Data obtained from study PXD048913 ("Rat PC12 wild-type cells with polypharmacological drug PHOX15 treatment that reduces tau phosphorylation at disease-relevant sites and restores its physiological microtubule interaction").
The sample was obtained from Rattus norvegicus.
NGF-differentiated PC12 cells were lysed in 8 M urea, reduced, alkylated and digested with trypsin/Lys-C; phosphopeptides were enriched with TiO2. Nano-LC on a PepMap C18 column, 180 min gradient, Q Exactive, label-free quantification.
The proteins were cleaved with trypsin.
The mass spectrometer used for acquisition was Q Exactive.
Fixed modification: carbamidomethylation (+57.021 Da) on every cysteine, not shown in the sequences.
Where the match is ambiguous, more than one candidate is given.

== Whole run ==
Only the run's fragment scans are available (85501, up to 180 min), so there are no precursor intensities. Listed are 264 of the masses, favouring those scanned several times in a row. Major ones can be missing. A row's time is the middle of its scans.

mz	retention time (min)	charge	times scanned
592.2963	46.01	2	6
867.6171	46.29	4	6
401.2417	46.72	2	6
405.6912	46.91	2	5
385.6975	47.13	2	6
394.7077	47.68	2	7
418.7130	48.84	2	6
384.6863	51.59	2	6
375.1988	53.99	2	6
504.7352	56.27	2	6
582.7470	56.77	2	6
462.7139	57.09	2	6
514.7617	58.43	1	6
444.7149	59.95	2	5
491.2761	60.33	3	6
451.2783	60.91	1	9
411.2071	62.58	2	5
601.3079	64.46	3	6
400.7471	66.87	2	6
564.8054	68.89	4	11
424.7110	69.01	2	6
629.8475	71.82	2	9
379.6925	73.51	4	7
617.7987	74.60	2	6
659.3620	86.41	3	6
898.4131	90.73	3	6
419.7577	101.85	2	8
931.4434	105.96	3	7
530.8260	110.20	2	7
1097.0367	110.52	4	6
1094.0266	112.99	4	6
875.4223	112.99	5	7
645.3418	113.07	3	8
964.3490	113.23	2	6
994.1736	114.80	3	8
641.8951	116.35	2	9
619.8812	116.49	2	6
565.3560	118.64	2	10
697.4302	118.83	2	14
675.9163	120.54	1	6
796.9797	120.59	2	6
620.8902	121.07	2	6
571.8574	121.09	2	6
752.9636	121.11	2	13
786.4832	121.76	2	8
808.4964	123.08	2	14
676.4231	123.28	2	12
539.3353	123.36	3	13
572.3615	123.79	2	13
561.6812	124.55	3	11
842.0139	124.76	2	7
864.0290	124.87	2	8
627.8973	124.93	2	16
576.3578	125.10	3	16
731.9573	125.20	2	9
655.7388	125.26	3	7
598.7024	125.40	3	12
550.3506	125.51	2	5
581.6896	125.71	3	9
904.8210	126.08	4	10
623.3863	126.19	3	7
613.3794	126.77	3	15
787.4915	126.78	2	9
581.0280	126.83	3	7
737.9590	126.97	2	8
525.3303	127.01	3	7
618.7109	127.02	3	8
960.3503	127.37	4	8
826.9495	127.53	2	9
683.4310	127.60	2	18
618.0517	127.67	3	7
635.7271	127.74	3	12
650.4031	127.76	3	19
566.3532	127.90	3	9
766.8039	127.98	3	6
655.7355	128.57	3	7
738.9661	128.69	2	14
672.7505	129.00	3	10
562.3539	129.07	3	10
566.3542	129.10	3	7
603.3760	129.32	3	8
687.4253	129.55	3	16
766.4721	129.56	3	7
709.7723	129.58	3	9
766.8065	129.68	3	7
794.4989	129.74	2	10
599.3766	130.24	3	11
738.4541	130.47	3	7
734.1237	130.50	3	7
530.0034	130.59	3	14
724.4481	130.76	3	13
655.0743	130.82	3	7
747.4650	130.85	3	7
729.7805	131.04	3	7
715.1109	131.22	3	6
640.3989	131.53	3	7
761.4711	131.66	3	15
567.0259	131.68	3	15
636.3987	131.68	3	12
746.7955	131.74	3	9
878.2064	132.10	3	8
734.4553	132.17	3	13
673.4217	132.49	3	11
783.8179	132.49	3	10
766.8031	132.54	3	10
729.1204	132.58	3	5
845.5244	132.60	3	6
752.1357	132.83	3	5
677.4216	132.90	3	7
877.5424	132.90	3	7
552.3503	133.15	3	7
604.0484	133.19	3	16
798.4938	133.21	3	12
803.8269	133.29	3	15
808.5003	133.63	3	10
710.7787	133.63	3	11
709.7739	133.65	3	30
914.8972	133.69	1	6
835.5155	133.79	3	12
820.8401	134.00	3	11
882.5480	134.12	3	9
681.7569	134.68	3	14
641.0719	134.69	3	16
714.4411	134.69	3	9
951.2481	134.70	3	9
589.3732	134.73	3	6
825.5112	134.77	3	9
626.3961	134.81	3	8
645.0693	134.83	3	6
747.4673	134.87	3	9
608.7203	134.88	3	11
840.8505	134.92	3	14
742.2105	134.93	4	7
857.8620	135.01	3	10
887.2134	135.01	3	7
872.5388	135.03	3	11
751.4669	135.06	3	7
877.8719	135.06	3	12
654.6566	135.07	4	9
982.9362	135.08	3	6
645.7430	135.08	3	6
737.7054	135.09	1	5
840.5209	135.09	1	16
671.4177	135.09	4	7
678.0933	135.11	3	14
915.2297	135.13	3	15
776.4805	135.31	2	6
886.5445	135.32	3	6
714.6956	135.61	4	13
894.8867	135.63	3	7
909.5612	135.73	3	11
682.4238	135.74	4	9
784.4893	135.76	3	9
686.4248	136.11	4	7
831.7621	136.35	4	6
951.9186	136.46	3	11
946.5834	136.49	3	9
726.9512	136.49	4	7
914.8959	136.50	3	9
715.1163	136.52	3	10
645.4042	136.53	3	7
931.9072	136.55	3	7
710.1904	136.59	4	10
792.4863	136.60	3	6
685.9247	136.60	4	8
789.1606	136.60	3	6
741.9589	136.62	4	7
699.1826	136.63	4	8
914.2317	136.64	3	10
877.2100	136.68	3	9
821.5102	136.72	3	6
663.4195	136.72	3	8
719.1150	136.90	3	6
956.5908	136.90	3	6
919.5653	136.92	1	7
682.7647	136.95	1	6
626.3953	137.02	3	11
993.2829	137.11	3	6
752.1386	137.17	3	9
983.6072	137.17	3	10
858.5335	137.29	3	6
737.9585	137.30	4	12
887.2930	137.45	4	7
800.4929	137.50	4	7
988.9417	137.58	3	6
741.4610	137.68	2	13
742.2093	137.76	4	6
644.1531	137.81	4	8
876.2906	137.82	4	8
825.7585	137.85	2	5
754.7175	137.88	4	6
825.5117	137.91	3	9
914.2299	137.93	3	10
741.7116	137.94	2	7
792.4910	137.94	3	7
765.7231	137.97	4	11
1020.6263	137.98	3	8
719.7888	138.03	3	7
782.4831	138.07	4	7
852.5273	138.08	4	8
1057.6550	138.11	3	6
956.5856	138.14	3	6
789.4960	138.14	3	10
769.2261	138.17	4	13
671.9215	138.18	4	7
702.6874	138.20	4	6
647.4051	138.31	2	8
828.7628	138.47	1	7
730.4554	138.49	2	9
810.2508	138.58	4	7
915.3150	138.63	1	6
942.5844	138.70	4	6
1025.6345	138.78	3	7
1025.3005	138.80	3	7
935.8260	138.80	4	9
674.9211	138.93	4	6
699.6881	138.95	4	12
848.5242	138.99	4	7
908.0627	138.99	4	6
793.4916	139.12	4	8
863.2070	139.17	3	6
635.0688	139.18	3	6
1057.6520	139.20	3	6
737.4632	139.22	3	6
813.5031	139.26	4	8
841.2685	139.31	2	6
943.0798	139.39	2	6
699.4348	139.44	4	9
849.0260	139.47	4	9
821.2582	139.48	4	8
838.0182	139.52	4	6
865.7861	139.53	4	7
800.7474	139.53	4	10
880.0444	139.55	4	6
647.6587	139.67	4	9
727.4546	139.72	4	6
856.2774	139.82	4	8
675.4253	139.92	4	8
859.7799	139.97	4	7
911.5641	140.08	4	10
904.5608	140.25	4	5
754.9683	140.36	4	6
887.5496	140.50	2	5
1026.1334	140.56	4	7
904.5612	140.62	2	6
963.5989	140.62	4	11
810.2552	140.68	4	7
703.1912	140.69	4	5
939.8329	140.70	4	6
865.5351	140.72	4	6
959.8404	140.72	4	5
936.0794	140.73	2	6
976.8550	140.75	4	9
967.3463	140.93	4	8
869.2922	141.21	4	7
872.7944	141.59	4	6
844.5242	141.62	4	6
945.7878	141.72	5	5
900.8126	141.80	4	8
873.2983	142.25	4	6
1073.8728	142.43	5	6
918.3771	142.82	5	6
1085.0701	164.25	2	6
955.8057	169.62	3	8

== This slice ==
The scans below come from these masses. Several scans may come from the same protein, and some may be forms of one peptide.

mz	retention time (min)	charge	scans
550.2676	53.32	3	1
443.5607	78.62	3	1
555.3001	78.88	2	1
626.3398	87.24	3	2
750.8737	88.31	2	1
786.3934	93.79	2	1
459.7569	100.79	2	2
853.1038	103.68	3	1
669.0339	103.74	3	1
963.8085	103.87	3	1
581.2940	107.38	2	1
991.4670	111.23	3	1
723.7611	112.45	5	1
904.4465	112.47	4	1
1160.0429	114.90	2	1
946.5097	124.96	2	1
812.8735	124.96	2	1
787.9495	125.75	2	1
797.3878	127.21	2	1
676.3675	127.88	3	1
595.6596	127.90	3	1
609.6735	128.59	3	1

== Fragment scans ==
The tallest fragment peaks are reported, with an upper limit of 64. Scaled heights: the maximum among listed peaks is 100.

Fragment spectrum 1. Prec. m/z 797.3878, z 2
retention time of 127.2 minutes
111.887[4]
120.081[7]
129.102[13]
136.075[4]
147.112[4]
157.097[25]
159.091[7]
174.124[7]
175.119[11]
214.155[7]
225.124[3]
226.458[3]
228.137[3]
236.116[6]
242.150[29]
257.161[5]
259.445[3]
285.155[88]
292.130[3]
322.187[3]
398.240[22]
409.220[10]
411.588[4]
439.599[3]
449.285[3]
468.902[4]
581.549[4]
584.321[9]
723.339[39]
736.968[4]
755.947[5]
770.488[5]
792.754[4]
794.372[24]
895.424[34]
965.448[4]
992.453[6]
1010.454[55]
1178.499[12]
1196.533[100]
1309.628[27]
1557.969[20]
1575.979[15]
Possible identities:
#1 [Carbamyl]-LQIWDTAGQESFR (0.90)
Protein: Ras-related protein Rab-2A (Rab2a, P05712)
Ions assigned:
- 120.081: F immonium
- 129.102: a1
- 157.097: b1
- 159.091: W immonium
- 175.119: y1
- 214.155: int(QI-CO)
- 242.150: int(QI)
- 257.161: a2
- 285.155: b2
- 322.187: y2
- 398.240: b3
- 409.220: y3
- 584.321: b4
- 723.339: y6
- 794.372: y7
- 895.424: y8
- 992.453: y9-H2O
- 1010.454: y9
- 1196.533: y10
- 1309.628: y11

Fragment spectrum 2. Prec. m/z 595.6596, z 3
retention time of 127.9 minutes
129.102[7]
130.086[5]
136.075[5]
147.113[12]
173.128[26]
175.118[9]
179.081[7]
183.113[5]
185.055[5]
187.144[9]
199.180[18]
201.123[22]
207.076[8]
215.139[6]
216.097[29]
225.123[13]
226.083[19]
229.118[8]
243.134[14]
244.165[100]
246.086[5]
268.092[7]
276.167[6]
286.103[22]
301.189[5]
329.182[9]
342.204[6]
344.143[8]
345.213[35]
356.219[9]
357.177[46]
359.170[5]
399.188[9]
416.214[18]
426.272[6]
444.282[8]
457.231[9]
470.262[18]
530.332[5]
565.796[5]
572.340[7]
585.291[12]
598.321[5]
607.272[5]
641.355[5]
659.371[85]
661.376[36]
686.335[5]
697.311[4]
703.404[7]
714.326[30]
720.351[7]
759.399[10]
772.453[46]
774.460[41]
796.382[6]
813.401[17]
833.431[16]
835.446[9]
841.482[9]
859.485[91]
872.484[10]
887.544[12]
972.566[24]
Possible identities:
#1 NEILDEVISLSQVTPK (0.99)
Protein: Dynamin-like GTPase OPA1, mitochondrial (Opa1, Q2TA68)
Ions assigned:
- 129.102: y1-H2O
- 130.086: y1-NH3
- 147.113: y1
- 173.128: int(IS-CO)
- 183.113: int(IS-H2O)
- 201.123: int(IS)
- 215.139: int(EI-CO)
- 216.097: a2
- 225.123: int(EI-H2O)
- 226.083: b2-H2O
- 229.118: int(LD)
- 243.134: int(EI)
- 244.165: y2
- 329.182: a3
- 342.204: int(ILD)
- 344.143: int(DEV)
- 345.213: y3
- 356.219: int(EIL)
- 357.177: b3
- 416.214: int(SLSQ)
- 426.272: y4-H2O
- 444.282: y4
- 457.231: int(LDEV)
- 470.262: b4
- 572.340: y5
- 585.291: b5
- 641.355: y6-H2O
- 659.371: y6
- 686.335: a6
- 697.311: b6-NH3
- 714.326: b6
- 772.453: y7
- 796.382: b7-NH3
- 813.401: b7
- 841.482: y8-H2O
- 859.485: y8
- 972.566: y9

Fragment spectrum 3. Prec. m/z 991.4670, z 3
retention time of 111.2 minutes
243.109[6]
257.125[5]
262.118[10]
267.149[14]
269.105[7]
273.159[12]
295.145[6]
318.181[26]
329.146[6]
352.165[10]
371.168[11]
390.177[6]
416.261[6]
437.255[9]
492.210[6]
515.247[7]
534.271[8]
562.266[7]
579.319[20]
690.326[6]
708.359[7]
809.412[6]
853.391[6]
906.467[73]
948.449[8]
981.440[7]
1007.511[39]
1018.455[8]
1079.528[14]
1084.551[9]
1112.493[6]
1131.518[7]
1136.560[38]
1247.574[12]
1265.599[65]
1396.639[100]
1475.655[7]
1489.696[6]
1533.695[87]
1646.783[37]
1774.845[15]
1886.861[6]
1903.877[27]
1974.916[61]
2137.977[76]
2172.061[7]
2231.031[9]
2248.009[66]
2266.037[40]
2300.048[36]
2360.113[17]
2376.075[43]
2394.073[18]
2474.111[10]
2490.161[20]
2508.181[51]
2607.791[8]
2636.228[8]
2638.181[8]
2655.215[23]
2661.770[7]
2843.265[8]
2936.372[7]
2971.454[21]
Possible identities:
#1 IGFFNQQYAEQLHMEETPTEYLQR (0.99)
Protein: ATP-binding cassette sub-family F member 1 (Abcf1, Q6MG08)
Ions assigned:
- 243.109: int(NQ)
- 257.125: int(QQ)
- 262.118: int(FN)
- 267.149: int(FF-CO)
- 269.105: int(HM)
- 295.145: int(FF)
- 318.181: b3
- 329.146: int(AEQ)
- 352.165: int(GFF)
- 371.168: int(NQQ)
- 390.177: int(FNQ)
- 416.261: y3
- 492.210: int(QYAE)
- 562.266: b5-NH3
- 579.319: y4
- 690.326: b6-NH3
- 708.359: y5
- 809.412: y6
- 906.467: y7
- 981.440: b8-NH3
- 1007.511: y8
- 1136.560: y9
- 1247.574: y10-H2O
- 1265.599: y10
- 1396.639: y11
- 1533.695: y12
- 1646.783: y13
- 1774.845: y14
- 1886.861: y15-NH3
- 1903.877: y15
- 1974.916: y16
- 2137.977: y17
- 2248.009: b19-NH3
- 2266.037: y18
- 2376.075: b20-H2O
- 2394.073: b20
- 2490.161: y20-H2O
- 2638.181: y21-NH3
- 2655.215: y21

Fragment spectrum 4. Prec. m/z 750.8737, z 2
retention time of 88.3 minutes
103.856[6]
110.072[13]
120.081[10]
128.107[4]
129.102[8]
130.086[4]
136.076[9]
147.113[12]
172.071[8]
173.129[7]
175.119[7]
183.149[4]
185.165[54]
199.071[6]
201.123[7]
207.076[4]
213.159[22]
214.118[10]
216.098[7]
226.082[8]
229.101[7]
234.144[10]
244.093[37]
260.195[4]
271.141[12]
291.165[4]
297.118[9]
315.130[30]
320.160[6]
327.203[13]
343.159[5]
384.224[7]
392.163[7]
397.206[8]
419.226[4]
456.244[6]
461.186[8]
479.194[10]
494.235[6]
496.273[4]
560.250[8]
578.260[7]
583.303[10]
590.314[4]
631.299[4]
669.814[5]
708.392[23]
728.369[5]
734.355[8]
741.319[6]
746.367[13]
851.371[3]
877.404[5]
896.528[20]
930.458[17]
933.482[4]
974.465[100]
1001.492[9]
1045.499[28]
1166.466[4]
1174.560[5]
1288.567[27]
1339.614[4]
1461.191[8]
Possible identities:
#1 LVNEAPMYSVYSK (0.99)
Protein: Signal transducing adapter molecule 2 (Stam2, Q5XHY7)
Ions assigned:
- 129.102: y1-H2O
- 130.086: y1-NH3
- 136.076: Y immonium
- 147.113: y1
- 185.165: a2
- 213.159: b2
- 214.118: int(VN)
- 216.098: int(NE-CO)
- 226.082: int(NE-H2O)
- 229.101: int(PM)
- 234.144: y2
- 244.093: int(NE)
- 297.118: int(NEA-H2O)
- 315.130: int(NEA)
- 327.203: b3
- 343.159: int(VNE)
- 392.163: int(PMY)
- 397.206: y3
- 456.244: b4
- 479.194: int(PMYS)
- 496.273: y4
- 578.260: int(PMYSV)
- 583.303: y5
- 728.369: y6-H2O
- 746.367: y6
- 877.404: y7
- 974.465: y8
- 1045.499: y9
- 1174.560: y10
- 1288.567: y11

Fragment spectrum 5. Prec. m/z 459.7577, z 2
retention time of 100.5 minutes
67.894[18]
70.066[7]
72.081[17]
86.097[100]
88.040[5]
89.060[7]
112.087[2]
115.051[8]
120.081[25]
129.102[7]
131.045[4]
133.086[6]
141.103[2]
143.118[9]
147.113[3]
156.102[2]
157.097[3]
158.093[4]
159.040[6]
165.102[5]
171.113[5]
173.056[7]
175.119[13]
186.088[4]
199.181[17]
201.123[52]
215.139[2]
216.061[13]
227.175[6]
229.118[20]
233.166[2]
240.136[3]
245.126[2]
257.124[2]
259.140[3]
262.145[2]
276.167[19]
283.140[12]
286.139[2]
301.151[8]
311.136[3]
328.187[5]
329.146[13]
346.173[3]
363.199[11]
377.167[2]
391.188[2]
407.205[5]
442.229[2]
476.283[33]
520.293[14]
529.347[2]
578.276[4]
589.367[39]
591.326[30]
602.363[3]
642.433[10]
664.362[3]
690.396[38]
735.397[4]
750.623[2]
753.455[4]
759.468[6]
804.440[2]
Possible identities:
#1 DIVALMTR (0.99)
Protein: DNA topoisomerase 2 (Top2b, A0A8I5Y7L4)
Ions assigned:
- 72.081: V immonium
- 86.097: L/I immonium
- 88.040: a1
- 112.087: R-NH3 immonium
- 143.118: int(VA-CO)
- 158.093: y1-NH3
- 171.113: int(VA)
- 175.119: y1
- 201.123: a2
- 229.118: b2
- 259.140: y2-NH3
- 276.167: y2
- 328.187: b3
- 407.205: y3
- 520.293: y4
- 591.326: y5
- 690.396: y6

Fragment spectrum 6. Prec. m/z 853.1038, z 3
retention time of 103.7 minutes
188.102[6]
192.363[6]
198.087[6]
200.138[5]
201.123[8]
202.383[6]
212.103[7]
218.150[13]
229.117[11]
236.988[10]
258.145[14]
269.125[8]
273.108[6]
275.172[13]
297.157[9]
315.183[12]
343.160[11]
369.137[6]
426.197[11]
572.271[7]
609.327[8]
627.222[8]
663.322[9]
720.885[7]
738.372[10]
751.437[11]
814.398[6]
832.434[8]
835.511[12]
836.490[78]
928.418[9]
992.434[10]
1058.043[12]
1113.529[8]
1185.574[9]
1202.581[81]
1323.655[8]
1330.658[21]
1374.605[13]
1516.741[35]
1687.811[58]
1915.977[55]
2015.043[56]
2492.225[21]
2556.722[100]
Possible identities:
#1 LDNTVVGQTIWKPISNQSWDQK (0.90)
Protein: Serine/threonine-protein kinase N2 (Pkn2, O08874)
Ions assigned:
- 201.123: a2
- 229.117: b2
- 258.145: y2-NH3
- 275.172: y2
- 315.183: int(WK)
- 343.160: b3
- 426.197: b4-H2O
- 663.322: y5
- 992.434: y8
- 1185.574: y10-NH3
- 1202.581: y10
- 1330.658: y11
- 1516.741: y12
- 1915.977: y16
- 2015.043: y17

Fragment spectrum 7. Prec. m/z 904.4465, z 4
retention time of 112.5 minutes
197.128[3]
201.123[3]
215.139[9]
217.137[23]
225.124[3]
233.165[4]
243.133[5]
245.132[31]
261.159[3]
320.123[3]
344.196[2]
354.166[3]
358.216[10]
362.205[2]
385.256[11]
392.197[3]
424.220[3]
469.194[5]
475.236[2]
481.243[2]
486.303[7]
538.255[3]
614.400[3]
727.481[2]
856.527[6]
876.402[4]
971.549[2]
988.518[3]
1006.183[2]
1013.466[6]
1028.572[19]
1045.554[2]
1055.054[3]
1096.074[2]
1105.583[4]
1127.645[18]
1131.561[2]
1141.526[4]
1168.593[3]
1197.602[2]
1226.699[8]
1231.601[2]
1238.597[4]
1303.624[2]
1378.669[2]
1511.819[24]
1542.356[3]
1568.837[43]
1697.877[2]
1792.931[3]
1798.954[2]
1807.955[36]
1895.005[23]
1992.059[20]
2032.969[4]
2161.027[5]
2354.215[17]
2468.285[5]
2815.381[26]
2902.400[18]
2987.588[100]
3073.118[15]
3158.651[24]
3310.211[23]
Possible identities:
#1 ELEDLLSPLEESVKEQSGTIYLQHADEEREK (0.90)
Protein: Nuclear pore glycoprotein p62 (Nup62, P17955)
Ions assigned:
- 215.139: a2
- 225.124: b2-H2O
- 243.133: b2
- 354.166: b3-H2O
- 469.194: b4-H2O
- 876.402: y7
- 1013.466: y8
- 1141.526: y9
- 1238.597: y21++
- 2032.969: y17
- 2161.027: y18
- 2815.381: y24
- 2902.400: y25
Probable co-eluting peptide: IMLFTGGPPTQGPGMVVGDELKTPIR (3+), giving b2 245.132, b3 358.216, y3 385.256, y4 486.303, y5 614.400, y6 727.481, y7 856.527, y8 971.549, y9 1028.572, y10 1127.645, y14 1511.819, y15 1568.837, y18 1895.005, y19 1992.059, y23 2354.215

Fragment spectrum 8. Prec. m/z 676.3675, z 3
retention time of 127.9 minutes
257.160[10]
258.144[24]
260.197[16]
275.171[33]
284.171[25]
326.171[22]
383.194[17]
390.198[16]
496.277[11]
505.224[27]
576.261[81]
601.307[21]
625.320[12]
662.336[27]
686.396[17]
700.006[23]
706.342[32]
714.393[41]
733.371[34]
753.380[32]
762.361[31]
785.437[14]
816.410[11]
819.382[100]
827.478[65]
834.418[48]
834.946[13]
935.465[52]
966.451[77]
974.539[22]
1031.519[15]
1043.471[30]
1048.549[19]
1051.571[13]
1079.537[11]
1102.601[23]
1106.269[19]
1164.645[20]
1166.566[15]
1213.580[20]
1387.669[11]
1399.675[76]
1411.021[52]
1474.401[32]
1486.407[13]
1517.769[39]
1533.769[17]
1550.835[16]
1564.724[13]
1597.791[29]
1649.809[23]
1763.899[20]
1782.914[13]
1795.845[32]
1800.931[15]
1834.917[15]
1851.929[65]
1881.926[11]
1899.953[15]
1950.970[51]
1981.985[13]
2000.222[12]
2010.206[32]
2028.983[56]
Possible identities:
#1 LLPDAVLEQLTTASEADIK (0.90)
Protein: Nucleolar protein 7 (Nol7, D3ZAQ6)
Ions assigned:
- 260.197: y2
- 662.336: y6
- 733.371: y7
- 816.410: y8-H2O
- 834.418: y8
- 935.465: y9
- 1031.519: y10-NH3
- 1048.549: y10
- 1782.914: y17-H2O
- 1800.931: y17
Probable co-eluting peptide: AIFTGHSAVVEDVAWHLLHESLFGSVADDQK (5+), giving y2 275.171, y3 390.198, y4 505.224, y5 576.261, y7 762.361, y8 819.382, y9 966.451, y10 1079.537, y11 1166.566

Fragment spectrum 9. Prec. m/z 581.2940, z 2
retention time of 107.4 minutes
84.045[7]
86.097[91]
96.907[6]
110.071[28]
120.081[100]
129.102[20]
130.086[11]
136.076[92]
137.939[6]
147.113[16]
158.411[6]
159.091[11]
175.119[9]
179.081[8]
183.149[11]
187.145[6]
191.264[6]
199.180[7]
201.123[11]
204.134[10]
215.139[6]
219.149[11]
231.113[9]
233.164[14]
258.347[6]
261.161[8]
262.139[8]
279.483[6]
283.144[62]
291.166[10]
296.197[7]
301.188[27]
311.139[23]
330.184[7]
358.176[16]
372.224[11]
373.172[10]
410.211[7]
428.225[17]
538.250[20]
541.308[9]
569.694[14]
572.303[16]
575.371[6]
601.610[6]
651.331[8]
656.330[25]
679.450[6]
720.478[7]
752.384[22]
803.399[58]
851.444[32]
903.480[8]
Possible identities:
#1 YFVTLFEDK (0.99)
Protein: HSPB1-associated protein 1 (Hspbap1, Q5BKC6)
Ions assigned:
- 84.045: E-H2O immonium
- 86.097: L/I immonium
- 120.081: F immonium
- 129.102: y1-H2O
- 130.086: y1-NH3
- 136.076: Y immonium
- 147.113: y1
- 187.145: int(TL-CO)
- 201.123: int(VT)
- 215.139: int(TL)
- 233.164: int(LF-CO)
- 261.161: int(LF)
- 262.139: y2
- 283.144: a2
- 311.139: b2
- 373.172: y3-H2O
- 410.211: b3
- 538.250: y4
- 651.331: y5
- 752.384: y6
- 851.444: y7

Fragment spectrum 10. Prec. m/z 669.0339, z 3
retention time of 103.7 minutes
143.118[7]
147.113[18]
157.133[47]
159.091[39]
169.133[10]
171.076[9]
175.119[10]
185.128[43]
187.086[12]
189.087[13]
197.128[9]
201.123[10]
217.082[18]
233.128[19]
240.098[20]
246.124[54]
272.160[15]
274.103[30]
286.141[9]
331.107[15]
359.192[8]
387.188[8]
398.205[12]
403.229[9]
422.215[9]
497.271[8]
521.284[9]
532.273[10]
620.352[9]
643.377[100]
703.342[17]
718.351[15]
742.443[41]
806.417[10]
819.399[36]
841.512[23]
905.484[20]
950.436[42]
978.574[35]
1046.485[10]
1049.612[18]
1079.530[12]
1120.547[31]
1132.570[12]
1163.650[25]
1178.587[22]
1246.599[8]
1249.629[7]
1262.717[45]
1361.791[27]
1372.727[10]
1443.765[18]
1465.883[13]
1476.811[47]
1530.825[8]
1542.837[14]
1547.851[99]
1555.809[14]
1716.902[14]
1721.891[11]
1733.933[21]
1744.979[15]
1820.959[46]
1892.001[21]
Possible identities:
#1 IASWADVVNAHVVPGSGVVK (0.99)
Protein: Uridine 5'-monophosphate synthase (Umps, A6IRJ8)
Ions assigned:
- 147.113: y1
- 157.133: a2
- 159.091: W immonium
- 169.133: int(VP-CO)
- 185.128: b2
- 197.128: int(VP)
- 272.160: b3
- 286.141: int(ADV)
- 398.205: int(PGSGV)
- 422.215: int(VNAH)
- 497.271: int(PGSGVV)
- 643.377: y7
- 742.443: y8
- 841.512: y9
- 978.574: y10
- 1049.612: y11
- 1163.650: y12
- 1262.717: y13
- 1361.791: y14
- 1476.811: y15
- 1530.825: y16-NH3
- 1547.851: y16
- 1716.902: y17-NH3
- 1733.933: y17
- 1820.959: y18
- 1892.001: y19
Probable co-eluting peptide: SEGLMTWELDR (2+), giving y1 175.119, b2 217.082, b3 274.103, b4 387.188, y3 403.229, y4 532.273, y5 718.351, y6 819.399, y7 950.436, y9 1120.547

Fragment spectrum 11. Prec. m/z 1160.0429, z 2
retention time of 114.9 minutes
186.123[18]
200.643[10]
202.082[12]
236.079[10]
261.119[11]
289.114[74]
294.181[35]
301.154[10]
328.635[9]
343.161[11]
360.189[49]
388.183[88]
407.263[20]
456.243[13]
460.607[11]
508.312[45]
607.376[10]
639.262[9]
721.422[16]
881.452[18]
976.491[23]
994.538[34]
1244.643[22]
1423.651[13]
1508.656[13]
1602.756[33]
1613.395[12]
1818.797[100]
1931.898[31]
Possible identities:
#1 SSNVLSEDQDSYLCNVTLFK (0.99)
Protein: V-type proton ATPase subunit C 1 (Atp6v1c1, Q5FVI6)
Ions assigned:
- 202.082: int(SN)
- 261.119: a3
- 289.114: b3
- 294.181: y2
- 360.189: a4
- 388.183: b4
- 407.263: y3
- 508.312: y4
- 607.376: y5
- 721.422: y6
- 881.452: y7
- 994.538: y8
- 1244.643: y10
- 1602.756: y13
- 1818.797: y15
- 1931.898: y16

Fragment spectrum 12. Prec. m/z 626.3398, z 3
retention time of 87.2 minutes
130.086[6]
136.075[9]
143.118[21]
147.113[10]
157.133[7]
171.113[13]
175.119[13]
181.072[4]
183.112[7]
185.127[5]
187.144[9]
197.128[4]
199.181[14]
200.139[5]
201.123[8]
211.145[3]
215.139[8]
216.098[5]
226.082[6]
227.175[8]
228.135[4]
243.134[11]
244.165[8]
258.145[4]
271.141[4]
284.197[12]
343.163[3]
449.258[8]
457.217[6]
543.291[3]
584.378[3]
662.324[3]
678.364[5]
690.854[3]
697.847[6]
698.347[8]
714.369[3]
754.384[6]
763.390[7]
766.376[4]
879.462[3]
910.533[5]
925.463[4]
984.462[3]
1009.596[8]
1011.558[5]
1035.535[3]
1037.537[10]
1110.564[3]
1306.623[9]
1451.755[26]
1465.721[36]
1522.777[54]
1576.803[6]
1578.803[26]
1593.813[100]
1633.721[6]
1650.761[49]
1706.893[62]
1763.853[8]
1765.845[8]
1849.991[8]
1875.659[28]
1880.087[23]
Possible identities:
#1 GILAAANRLEAAEMYRK (0.99)
Protein: Uridine 5'-monophosphate synthase (Umps, A6IRJ8)
Ions assigned:
- 130.086: y1-NH3
- 136.075: Y immonium
- 143.118: a2
- 147.113: y1
- 157.133: int(LA-CO)
- 171.113: b2
- 185.127: int(LA)
- 199.181: int(IL-CO)
- 215.139: int(LE-CO)
- 227.175: int(IL)
- 243.134: int(LE)
- 284.197: b3
- 449.258: y3-NH3
- 690.854: y11++
- 697.847: b14-NH3++
- 698.347: b14-NH3++ 13C
- 1009.596: b10
- 1110.564: y9
- 1451.755: y12
- 1522.777: y13
- 1576.803: y14-NH3
- 1593.813: y14
- 1706.893: y15

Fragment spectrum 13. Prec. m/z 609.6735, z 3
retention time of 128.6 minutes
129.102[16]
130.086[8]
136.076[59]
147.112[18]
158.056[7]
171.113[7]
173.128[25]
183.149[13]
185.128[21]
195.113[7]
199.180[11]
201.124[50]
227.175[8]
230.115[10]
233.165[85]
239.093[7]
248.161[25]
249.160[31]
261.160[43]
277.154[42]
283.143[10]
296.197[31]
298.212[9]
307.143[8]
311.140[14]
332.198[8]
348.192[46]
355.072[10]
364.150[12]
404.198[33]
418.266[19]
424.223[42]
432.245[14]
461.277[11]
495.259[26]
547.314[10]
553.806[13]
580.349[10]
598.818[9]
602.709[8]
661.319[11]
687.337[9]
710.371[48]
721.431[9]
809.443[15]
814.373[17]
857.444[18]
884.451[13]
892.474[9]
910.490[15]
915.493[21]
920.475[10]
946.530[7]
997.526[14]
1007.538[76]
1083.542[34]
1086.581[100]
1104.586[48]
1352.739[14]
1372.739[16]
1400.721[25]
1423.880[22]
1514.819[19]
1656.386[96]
Possible identities:
#1 ISLLGFLGLVHCLPCK (0.99)
Protein: Follistatin-related protein 3 (Fstl3, Q99PW7)
Ions assigned:
- 129.102: y1-H2O
- 130.086: y1-NH3
- 147.112: y1
- 173.128: a2
- 201.124: b2
- 296.197: b3-H2O
- 307.143: y2
- 404.198: y3
- 598.818: y10++
- 814.373: y6
- 1083.542: y9
- 1400.721: y12

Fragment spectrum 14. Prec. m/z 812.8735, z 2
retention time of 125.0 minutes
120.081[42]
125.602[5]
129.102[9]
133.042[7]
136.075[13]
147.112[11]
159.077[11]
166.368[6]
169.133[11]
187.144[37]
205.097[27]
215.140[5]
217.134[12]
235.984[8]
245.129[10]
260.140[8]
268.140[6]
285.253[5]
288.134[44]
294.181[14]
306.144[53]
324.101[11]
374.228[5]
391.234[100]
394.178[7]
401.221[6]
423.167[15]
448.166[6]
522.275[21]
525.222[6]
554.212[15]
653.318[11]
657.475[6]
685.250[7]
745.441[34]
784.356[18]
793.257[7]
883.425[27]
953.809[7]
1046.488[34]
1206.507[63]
Possible identities:
#1 FGTICYVMMMPFK (0.99)
Protein: Heterogeneous nuclear ribonucleoprotein L-like (Hnrnpll, A0ABK0M262)
Ions assigned:
- 120.081: F immonium
- 129.102: y1-H2O
- 133.042: C(cam) immonium
- 136.075: Y immonium
- 147.112: y1
- 159.077: int(GT)
- 187.144: int(TI-CO)
- 205.097: b2
- 215.140: int(TI)
- 217.134: int(PF-CO)
- 245.129: int(PF)
- 288.134: b3-H2O
- 294.181: y2
- 306.144: b3
- 324.101: int(CY)
- 391.234: y3
- 394.178: int(YVM)
- 401.221: b4-H2O
- 423.167: int(CYV)
- 522.275: y4
- 525.222: int(YVMM)
- 554.212: int(CYVM)
- 653.318: y5
- 784.356: y6
- 883.425: y7
- 1046.488: y8
- 1206.507: y9

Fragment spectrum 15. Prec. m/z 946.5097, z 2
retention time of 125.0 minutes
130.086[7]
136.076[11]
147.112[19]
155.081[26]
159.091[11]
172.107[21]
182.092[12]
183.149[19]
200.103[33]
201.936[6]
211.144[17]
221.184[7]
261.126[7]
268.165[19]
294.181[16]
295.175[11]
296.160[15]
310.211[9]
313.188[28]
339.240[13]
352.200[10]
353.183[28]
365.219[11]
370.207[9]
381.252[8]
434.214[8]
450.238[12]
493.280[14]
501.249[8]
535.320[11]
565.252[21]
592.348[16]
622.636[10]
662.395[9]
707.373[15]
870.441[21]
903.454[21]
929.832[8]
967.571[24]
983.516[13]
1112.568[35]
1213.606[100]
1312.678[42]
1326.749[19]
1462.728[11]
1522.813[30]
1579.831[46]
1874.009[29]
Possible identities:
#1 QALGPLVTELYDVQAFK (0.99)
Protein: Uridine 5'-monophosphate synthase (Umps, A6IRJ8)
Ions assigned:
- 130.086: y1-NH3
- 136.076: Y immonium
- 147.112: y1
- 155.081: int(GP)
- 172.107: a2
- 182.092: b2-H2O
- 183.149: int(PL-CO)
- 200.103: b2
- 211.144: int(PL)
- 268.165: int(LGP)
- 294.181: y2
- 295.175: b3-H2O
- 296.160: b3-NH3
- 310.211: int(PLV)
- 313.188: b3
- 352.200: b4-H2O
- 353.183: b4-NH3
- 365.219: y3
- 370.207: b4
- 381.252: int(LGPL)
- 450.238: b5-NH3
- 493.280: y4
- 592.348: y5
- 662.395: b7-NH3
- 707.373: y6
- 870.441: y7
- 983.516: y8
- 1112.568: y9
- 1213.606: y10
- 1312.678: y11
- 1522.813: y13
- 1579.831: y14

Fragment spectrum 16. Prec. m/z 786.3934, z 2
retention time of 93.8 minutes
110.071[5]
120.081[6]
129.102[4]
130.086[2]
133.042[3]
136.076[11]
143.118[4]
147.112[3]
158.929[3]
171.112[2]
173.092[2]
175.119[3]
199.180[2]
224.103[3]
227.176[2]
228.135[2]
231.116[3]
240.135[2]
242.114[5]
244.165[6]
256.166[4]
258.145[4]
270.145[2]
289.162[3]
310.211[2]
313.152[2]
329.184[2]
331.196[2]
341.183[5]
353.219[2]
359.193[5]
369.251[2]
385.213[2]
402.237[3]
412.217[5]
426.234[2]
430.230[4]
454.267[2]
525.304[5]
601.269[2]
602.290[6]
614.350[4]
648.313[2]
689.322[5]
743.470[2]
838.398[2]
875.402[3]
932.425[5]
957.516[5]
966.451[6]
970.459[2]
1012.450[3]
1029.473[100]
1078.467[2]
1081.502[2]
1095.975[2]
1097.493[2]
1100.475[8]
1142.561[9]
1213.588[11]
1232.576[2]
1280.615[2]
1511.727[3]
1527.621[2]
Possible identities:
#1 ATSVALPGWSPSENR (0.99)
Protein: Serine/threonine-protein kinase N2 (Pkn2, O08874)
Ions assigned:
- 143.118: int(VA-CO)
- 171.112: int(VA)
- 173.092: b2
- 175.119: y1
- 240.135: int(SVA-H2O)
- 242.114: b3-H2O
- 258.145: int(SVA)
- 289.162: y2
- 331.196: a4
- 341.183: b4-H2O
- 359.193: b4
- 402.237: a5
- 412.217: b5-H2O
- 430.230: b5
- 525.304: b6-H2O
- 602.290: y5
- 689.322: y6
- 875.402: y7
- 932.425: y8
- 1012.450: y9-NH3
- 1029.473: y9
- 1142.561: y10
- 1213.588: y11

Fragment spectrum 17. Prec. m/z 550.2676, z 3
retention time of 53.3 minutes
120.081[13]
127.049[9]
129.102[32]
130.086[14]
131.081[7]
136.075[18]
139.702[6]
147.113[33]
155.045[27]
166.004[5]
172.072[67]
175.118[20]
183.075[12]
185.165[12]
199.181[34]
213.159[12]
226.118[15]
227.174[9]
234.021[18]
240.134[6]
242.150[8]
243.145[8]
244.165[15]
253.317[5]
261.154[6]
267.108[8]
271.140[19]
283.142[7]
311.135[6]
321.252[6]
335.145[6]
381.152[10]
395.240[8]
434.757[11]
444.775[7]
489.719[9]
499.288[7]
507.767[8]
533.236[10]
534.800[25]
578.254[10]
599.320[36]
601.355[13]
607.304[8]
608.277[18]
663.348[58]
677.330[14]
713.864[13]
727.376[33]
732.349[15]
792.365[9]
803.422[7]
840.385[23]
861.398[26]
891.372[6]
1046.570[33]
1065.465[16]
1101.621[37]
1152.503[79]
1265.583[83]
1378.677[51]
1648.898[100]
Possible identities:
#1 GNVLLSSGEACREEK (0.99)
Protein: N-terminal amino-acid N(alpha)-acetyltransferase NatA (Naa10, D3ZUQ2)
Ions assigned:
- 129.102: y1-H2O
- 130.086: y1-NH3
- 147.113: y1
- 155.045: b2-NH3
- 172.072: b2
- 243.145: a3
- 271.140: b3
- 489.719: y8++
- 533.236: y9++
- 792.365: y6
- 1065.465: y9
- 1152.503: y10
- 1265.583: y11
- 1378.677: y12

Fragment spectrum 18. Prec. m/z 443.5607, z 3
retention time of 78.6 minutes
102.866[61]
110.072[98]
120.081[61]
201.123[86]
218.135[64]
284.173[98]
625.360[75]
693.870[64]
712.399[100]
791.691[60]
Possible identities:
#1 VESSDVSDLLHK (0.75)
Protein: a variant or close relative of Proteasome subunit beta type-8 (Psmb8, P28064), if the peptide is right
Ions assigned:
- 110.072: H immonium
- 201.123: a2
- 284.173: y2
- 625.360: y5
- 712.399: y6

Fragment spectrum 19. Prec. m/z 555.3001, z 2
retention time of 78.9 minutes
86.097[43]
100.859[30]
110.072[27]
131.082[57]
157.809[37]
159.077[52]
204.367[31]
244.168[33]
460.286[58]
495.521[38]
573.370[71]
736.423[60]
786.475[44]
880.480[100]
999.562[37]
Possible identities:
#1 ASAGSYIATIR (0.99)
Protein: Proteasome subunit beta type-8 (Psmb8, P28064)
Ions assigned:
- 86.097: L/I immonium
- 131.082: a2
- 159.077: b2
- 460.286: y4
- 573.370: y5
- 736.423: y6
- 880.480: y8

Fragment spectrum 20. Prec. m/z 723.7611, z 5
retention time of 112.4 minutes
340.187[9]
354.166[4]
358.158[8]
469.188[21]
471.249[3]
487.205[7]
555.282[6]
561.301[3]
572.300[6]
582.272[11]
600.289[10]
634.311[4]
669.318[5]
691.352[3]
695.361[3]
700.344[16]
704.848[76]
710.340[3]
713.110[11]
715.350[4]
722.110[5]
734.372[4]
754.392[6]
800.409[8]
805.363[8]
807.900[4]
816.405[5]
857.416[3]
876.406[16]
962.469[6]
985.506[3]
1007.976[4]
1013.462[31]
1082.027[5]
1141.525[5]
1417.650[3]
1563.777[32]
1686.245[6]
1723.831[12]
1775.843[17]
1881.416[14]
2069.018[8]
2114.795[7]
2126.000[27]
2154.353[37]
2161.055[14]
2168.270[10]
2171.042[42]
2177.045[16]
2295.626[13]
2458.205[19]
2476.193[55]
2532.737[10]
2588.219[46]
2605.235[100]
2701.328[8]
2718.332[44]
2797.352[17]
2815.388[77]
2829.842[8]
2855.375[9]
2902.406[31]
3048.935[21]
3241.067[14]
The same neutral mass as scan 7, at another charge and at about the same time. Shared peaks include scan 7's y7, y8, y9, y18, y24 and y25.
Possible identities:
#1 ELEDLLSPLEESVKEQSGTIYLQHADEEREK (0.99)
Protein: Nuclear pore glycoprotein p62 (Nup62, P17955)
Ions assigned:
- 340.187: int(PLE)
- 354.166: b3-H2O
- 358.158: int(LED)
- 469.188: b4-H2O
- 487.205: b4
- 561.301: y4
- 582.272: b5-H2O
- 600.289: b5
- 695.361: b6-H2O
- 700.344: y11-H2O++
- 800.409: b7
- 805.363: y6
- 807.900: y13-NH3++
- 816.405: y13++
- 876.406: y7
- 1007.976: y17-H2O++
- 1013.462: y8
- 1141.525: y9
- 1417.650: y11
- 1775.843: y15
- 2161.055: y18
- 2458.205: y21-H2O
- 2476.193: y21
- 2588.219: y22-NH3
- 2605.235: y22
- 2701.328: y23-NH3
- 2718.332: y23
- 2797.352: y24-H2O
- 2815.388: y24
- 2902.406: y25

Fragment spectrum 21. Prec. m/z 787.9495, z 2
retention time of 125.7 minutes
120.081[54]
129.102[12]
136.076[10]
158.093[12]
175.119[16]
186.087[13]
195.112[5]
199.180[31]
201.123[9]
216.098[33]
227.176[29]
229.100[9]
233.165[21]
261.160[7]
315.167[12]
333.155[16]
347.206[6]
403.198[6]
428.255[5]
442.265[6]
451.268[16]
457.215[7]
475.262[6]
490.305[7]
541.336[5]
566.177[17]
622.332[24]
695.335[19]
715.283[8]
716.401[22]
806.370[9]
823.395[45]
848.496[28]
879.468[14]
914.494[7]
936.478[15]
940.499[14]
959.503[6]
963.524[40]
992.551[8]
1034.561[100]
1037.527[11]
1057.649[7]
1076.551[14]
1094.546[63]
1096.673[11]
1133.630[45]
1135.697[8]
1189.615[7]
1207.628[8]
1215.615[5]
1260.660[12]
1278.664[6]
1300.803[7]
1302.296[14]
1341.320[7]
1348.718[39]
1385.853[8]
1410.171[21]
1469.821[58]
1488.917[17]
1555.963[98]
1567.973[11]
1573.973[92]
Possible identities:
#1 LLSQVADILFQTAR (0.99)
Protein: Uridine 5'-monophosphate synthase (Umps, A6IRJ8)
Ions assigned:
- 120.081: F immonium
- 158.093: y1-NH3
- 175.119: y1
- 199.180: a2
- 227.176: b2
- 315.167: int(SQV)
- 347.206: y3
- 442.265: b4
- 475.262: y4
- 541.336: b5
- 622.332: y5
- 848.496: y7
- 963.524: y8
- 1034.561: y9
- 1133.630: y10
- 1348.718: y12
Probable co-eluting peptide: NAFACFDEEAIGTIQEDYLR (3+), giving b2 186.087, b3 333.155, y3 451.268, y5 695.335, y6 823.395, y7 936.478, y8 1037.527, y9 1094.546, y10 1207.628, y11 1278.664

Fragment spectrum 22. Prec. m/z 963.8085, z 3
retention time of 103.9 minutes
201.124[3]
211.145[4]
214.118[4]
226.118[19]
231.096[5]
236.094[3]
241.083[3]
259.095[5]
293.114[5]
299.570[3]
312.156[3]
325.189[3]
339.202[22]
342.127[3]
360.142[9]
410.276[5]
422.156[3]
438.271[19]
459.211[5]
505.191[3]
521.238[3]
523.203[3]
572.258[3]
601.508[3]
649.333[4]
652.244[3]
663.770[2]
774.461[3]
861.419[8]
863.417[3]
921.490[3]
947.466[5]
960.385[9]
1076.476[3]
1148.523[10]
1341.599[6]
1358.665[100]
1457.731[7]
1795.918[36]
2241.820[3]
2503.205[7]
Possible identities:
#1 VTEEYEETIPQLVPIGETPDKENMK (0.90)
Protein: Ribosomal L1 domain-containing protein 1 (Rsl1d1, Q7TQ86)
Ions assigned:
- 201.124: b2
- 211.145: int(IP)
- 226.118: int(PQ)
- 231.096: int(TE)
- 241.083: int(EE-H2O)
- 259.095: int(EE)
- 293.114: int(EY)
- 312.156: b3-H2O
- 339.202: int(IPQ)
- 342.127: int(TEE-H2O)
- 360.142: int(TEE)
- 422.156: int(EEY)
- 438.271: int(PQLV)
- 459.211: b4
- 521.238: y4
- 523.203: int(TEEY)
- 649.333: y5
- 861.419: y7
- 1076.476: b9-H2O
- 1148.523: y10
- 1358.665: y12
- 1457.731: y13
- 1795.918: y16

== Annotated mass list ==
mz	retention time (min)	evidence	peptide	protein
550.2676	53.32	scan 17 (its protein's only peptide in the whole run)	GNVLLSSGEACREEK	Naa10 (rests on one peptide)
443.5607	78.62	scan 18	VESSDVSDLLHK (uncertain)	a variant or close relative of Psmb8, if the peptide is right
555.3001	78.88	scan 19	ASAGSYIATIR	Psmb8
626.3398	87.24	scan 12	GILAAANRLEAAEMYRK	Umps
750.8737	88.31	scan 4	LVNEAPMYSVYSK	Stam2
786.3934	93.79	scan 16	ATSVALPGWSPSENR	Pkn2
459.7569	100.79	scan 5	DIVALMTR	Top2b
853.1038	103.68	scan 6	LDNTVVGQTIWKPISNQSWDQK	Pkn2
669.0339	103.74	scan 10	IASWADVVNAHVVPGSGVVK	Umps
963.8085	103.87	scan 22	VTEEYEETIPQLVPIGETPDKENMK	Rsl1d1
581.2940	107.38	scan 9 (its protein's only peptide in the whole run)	YFVTLFEDK	Hspbap1 (rests on one peptide)
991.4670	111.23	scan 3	IGFFNQQYAEQLHMEETPTEYLQR	Abcf1
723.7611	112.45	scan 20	ELEDLLSPLEESVKEQSGTIYLQHADEEREK	Nup62
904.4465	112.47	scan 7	ELEDLLSPLEESVKEQSGTIYLQHADEEREK	Nup62
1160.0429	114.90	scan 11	SSNVLSEDQDSYLCNVTLFK	Atp6v1c1
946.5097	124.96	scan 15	QALGPLVTELYDVQAFK	Umps
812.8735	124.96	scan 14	FGTICYVMMMPFK	Hnrnpll
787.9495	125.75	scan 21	LLSQVADILFQTAR	Umps
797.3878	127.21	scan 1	[Carbamyl]-LQIWDTAGQESFR	Rab2a
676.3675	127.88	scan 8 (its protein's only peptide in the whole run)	LLPDAVLEQLTTASEADIK	Nol7 (rests on one peptide)
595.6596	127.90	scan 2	NEILDEVISLSQVTPK	Opa1
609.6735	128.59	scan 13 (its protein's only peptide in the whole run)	ISLLGFLGLVHCLPCK	Fstl3 (rests on one peptide)

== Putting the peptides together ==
- Scans 6 and 16: 2 peptides of Serine/threonine-protein kinase N2 (Pkn2, O08874). These scans cover residues 352-366 and 400-421 of its 985 residues.
- Scans 10, 12, 15 and 21: 4 peptides of Uridine 5'-monophosphate synthase (Umps, A6IRJ8). These scans cover residues 6-22, 49-62, 333-352 and 452-468 of its 481 residues.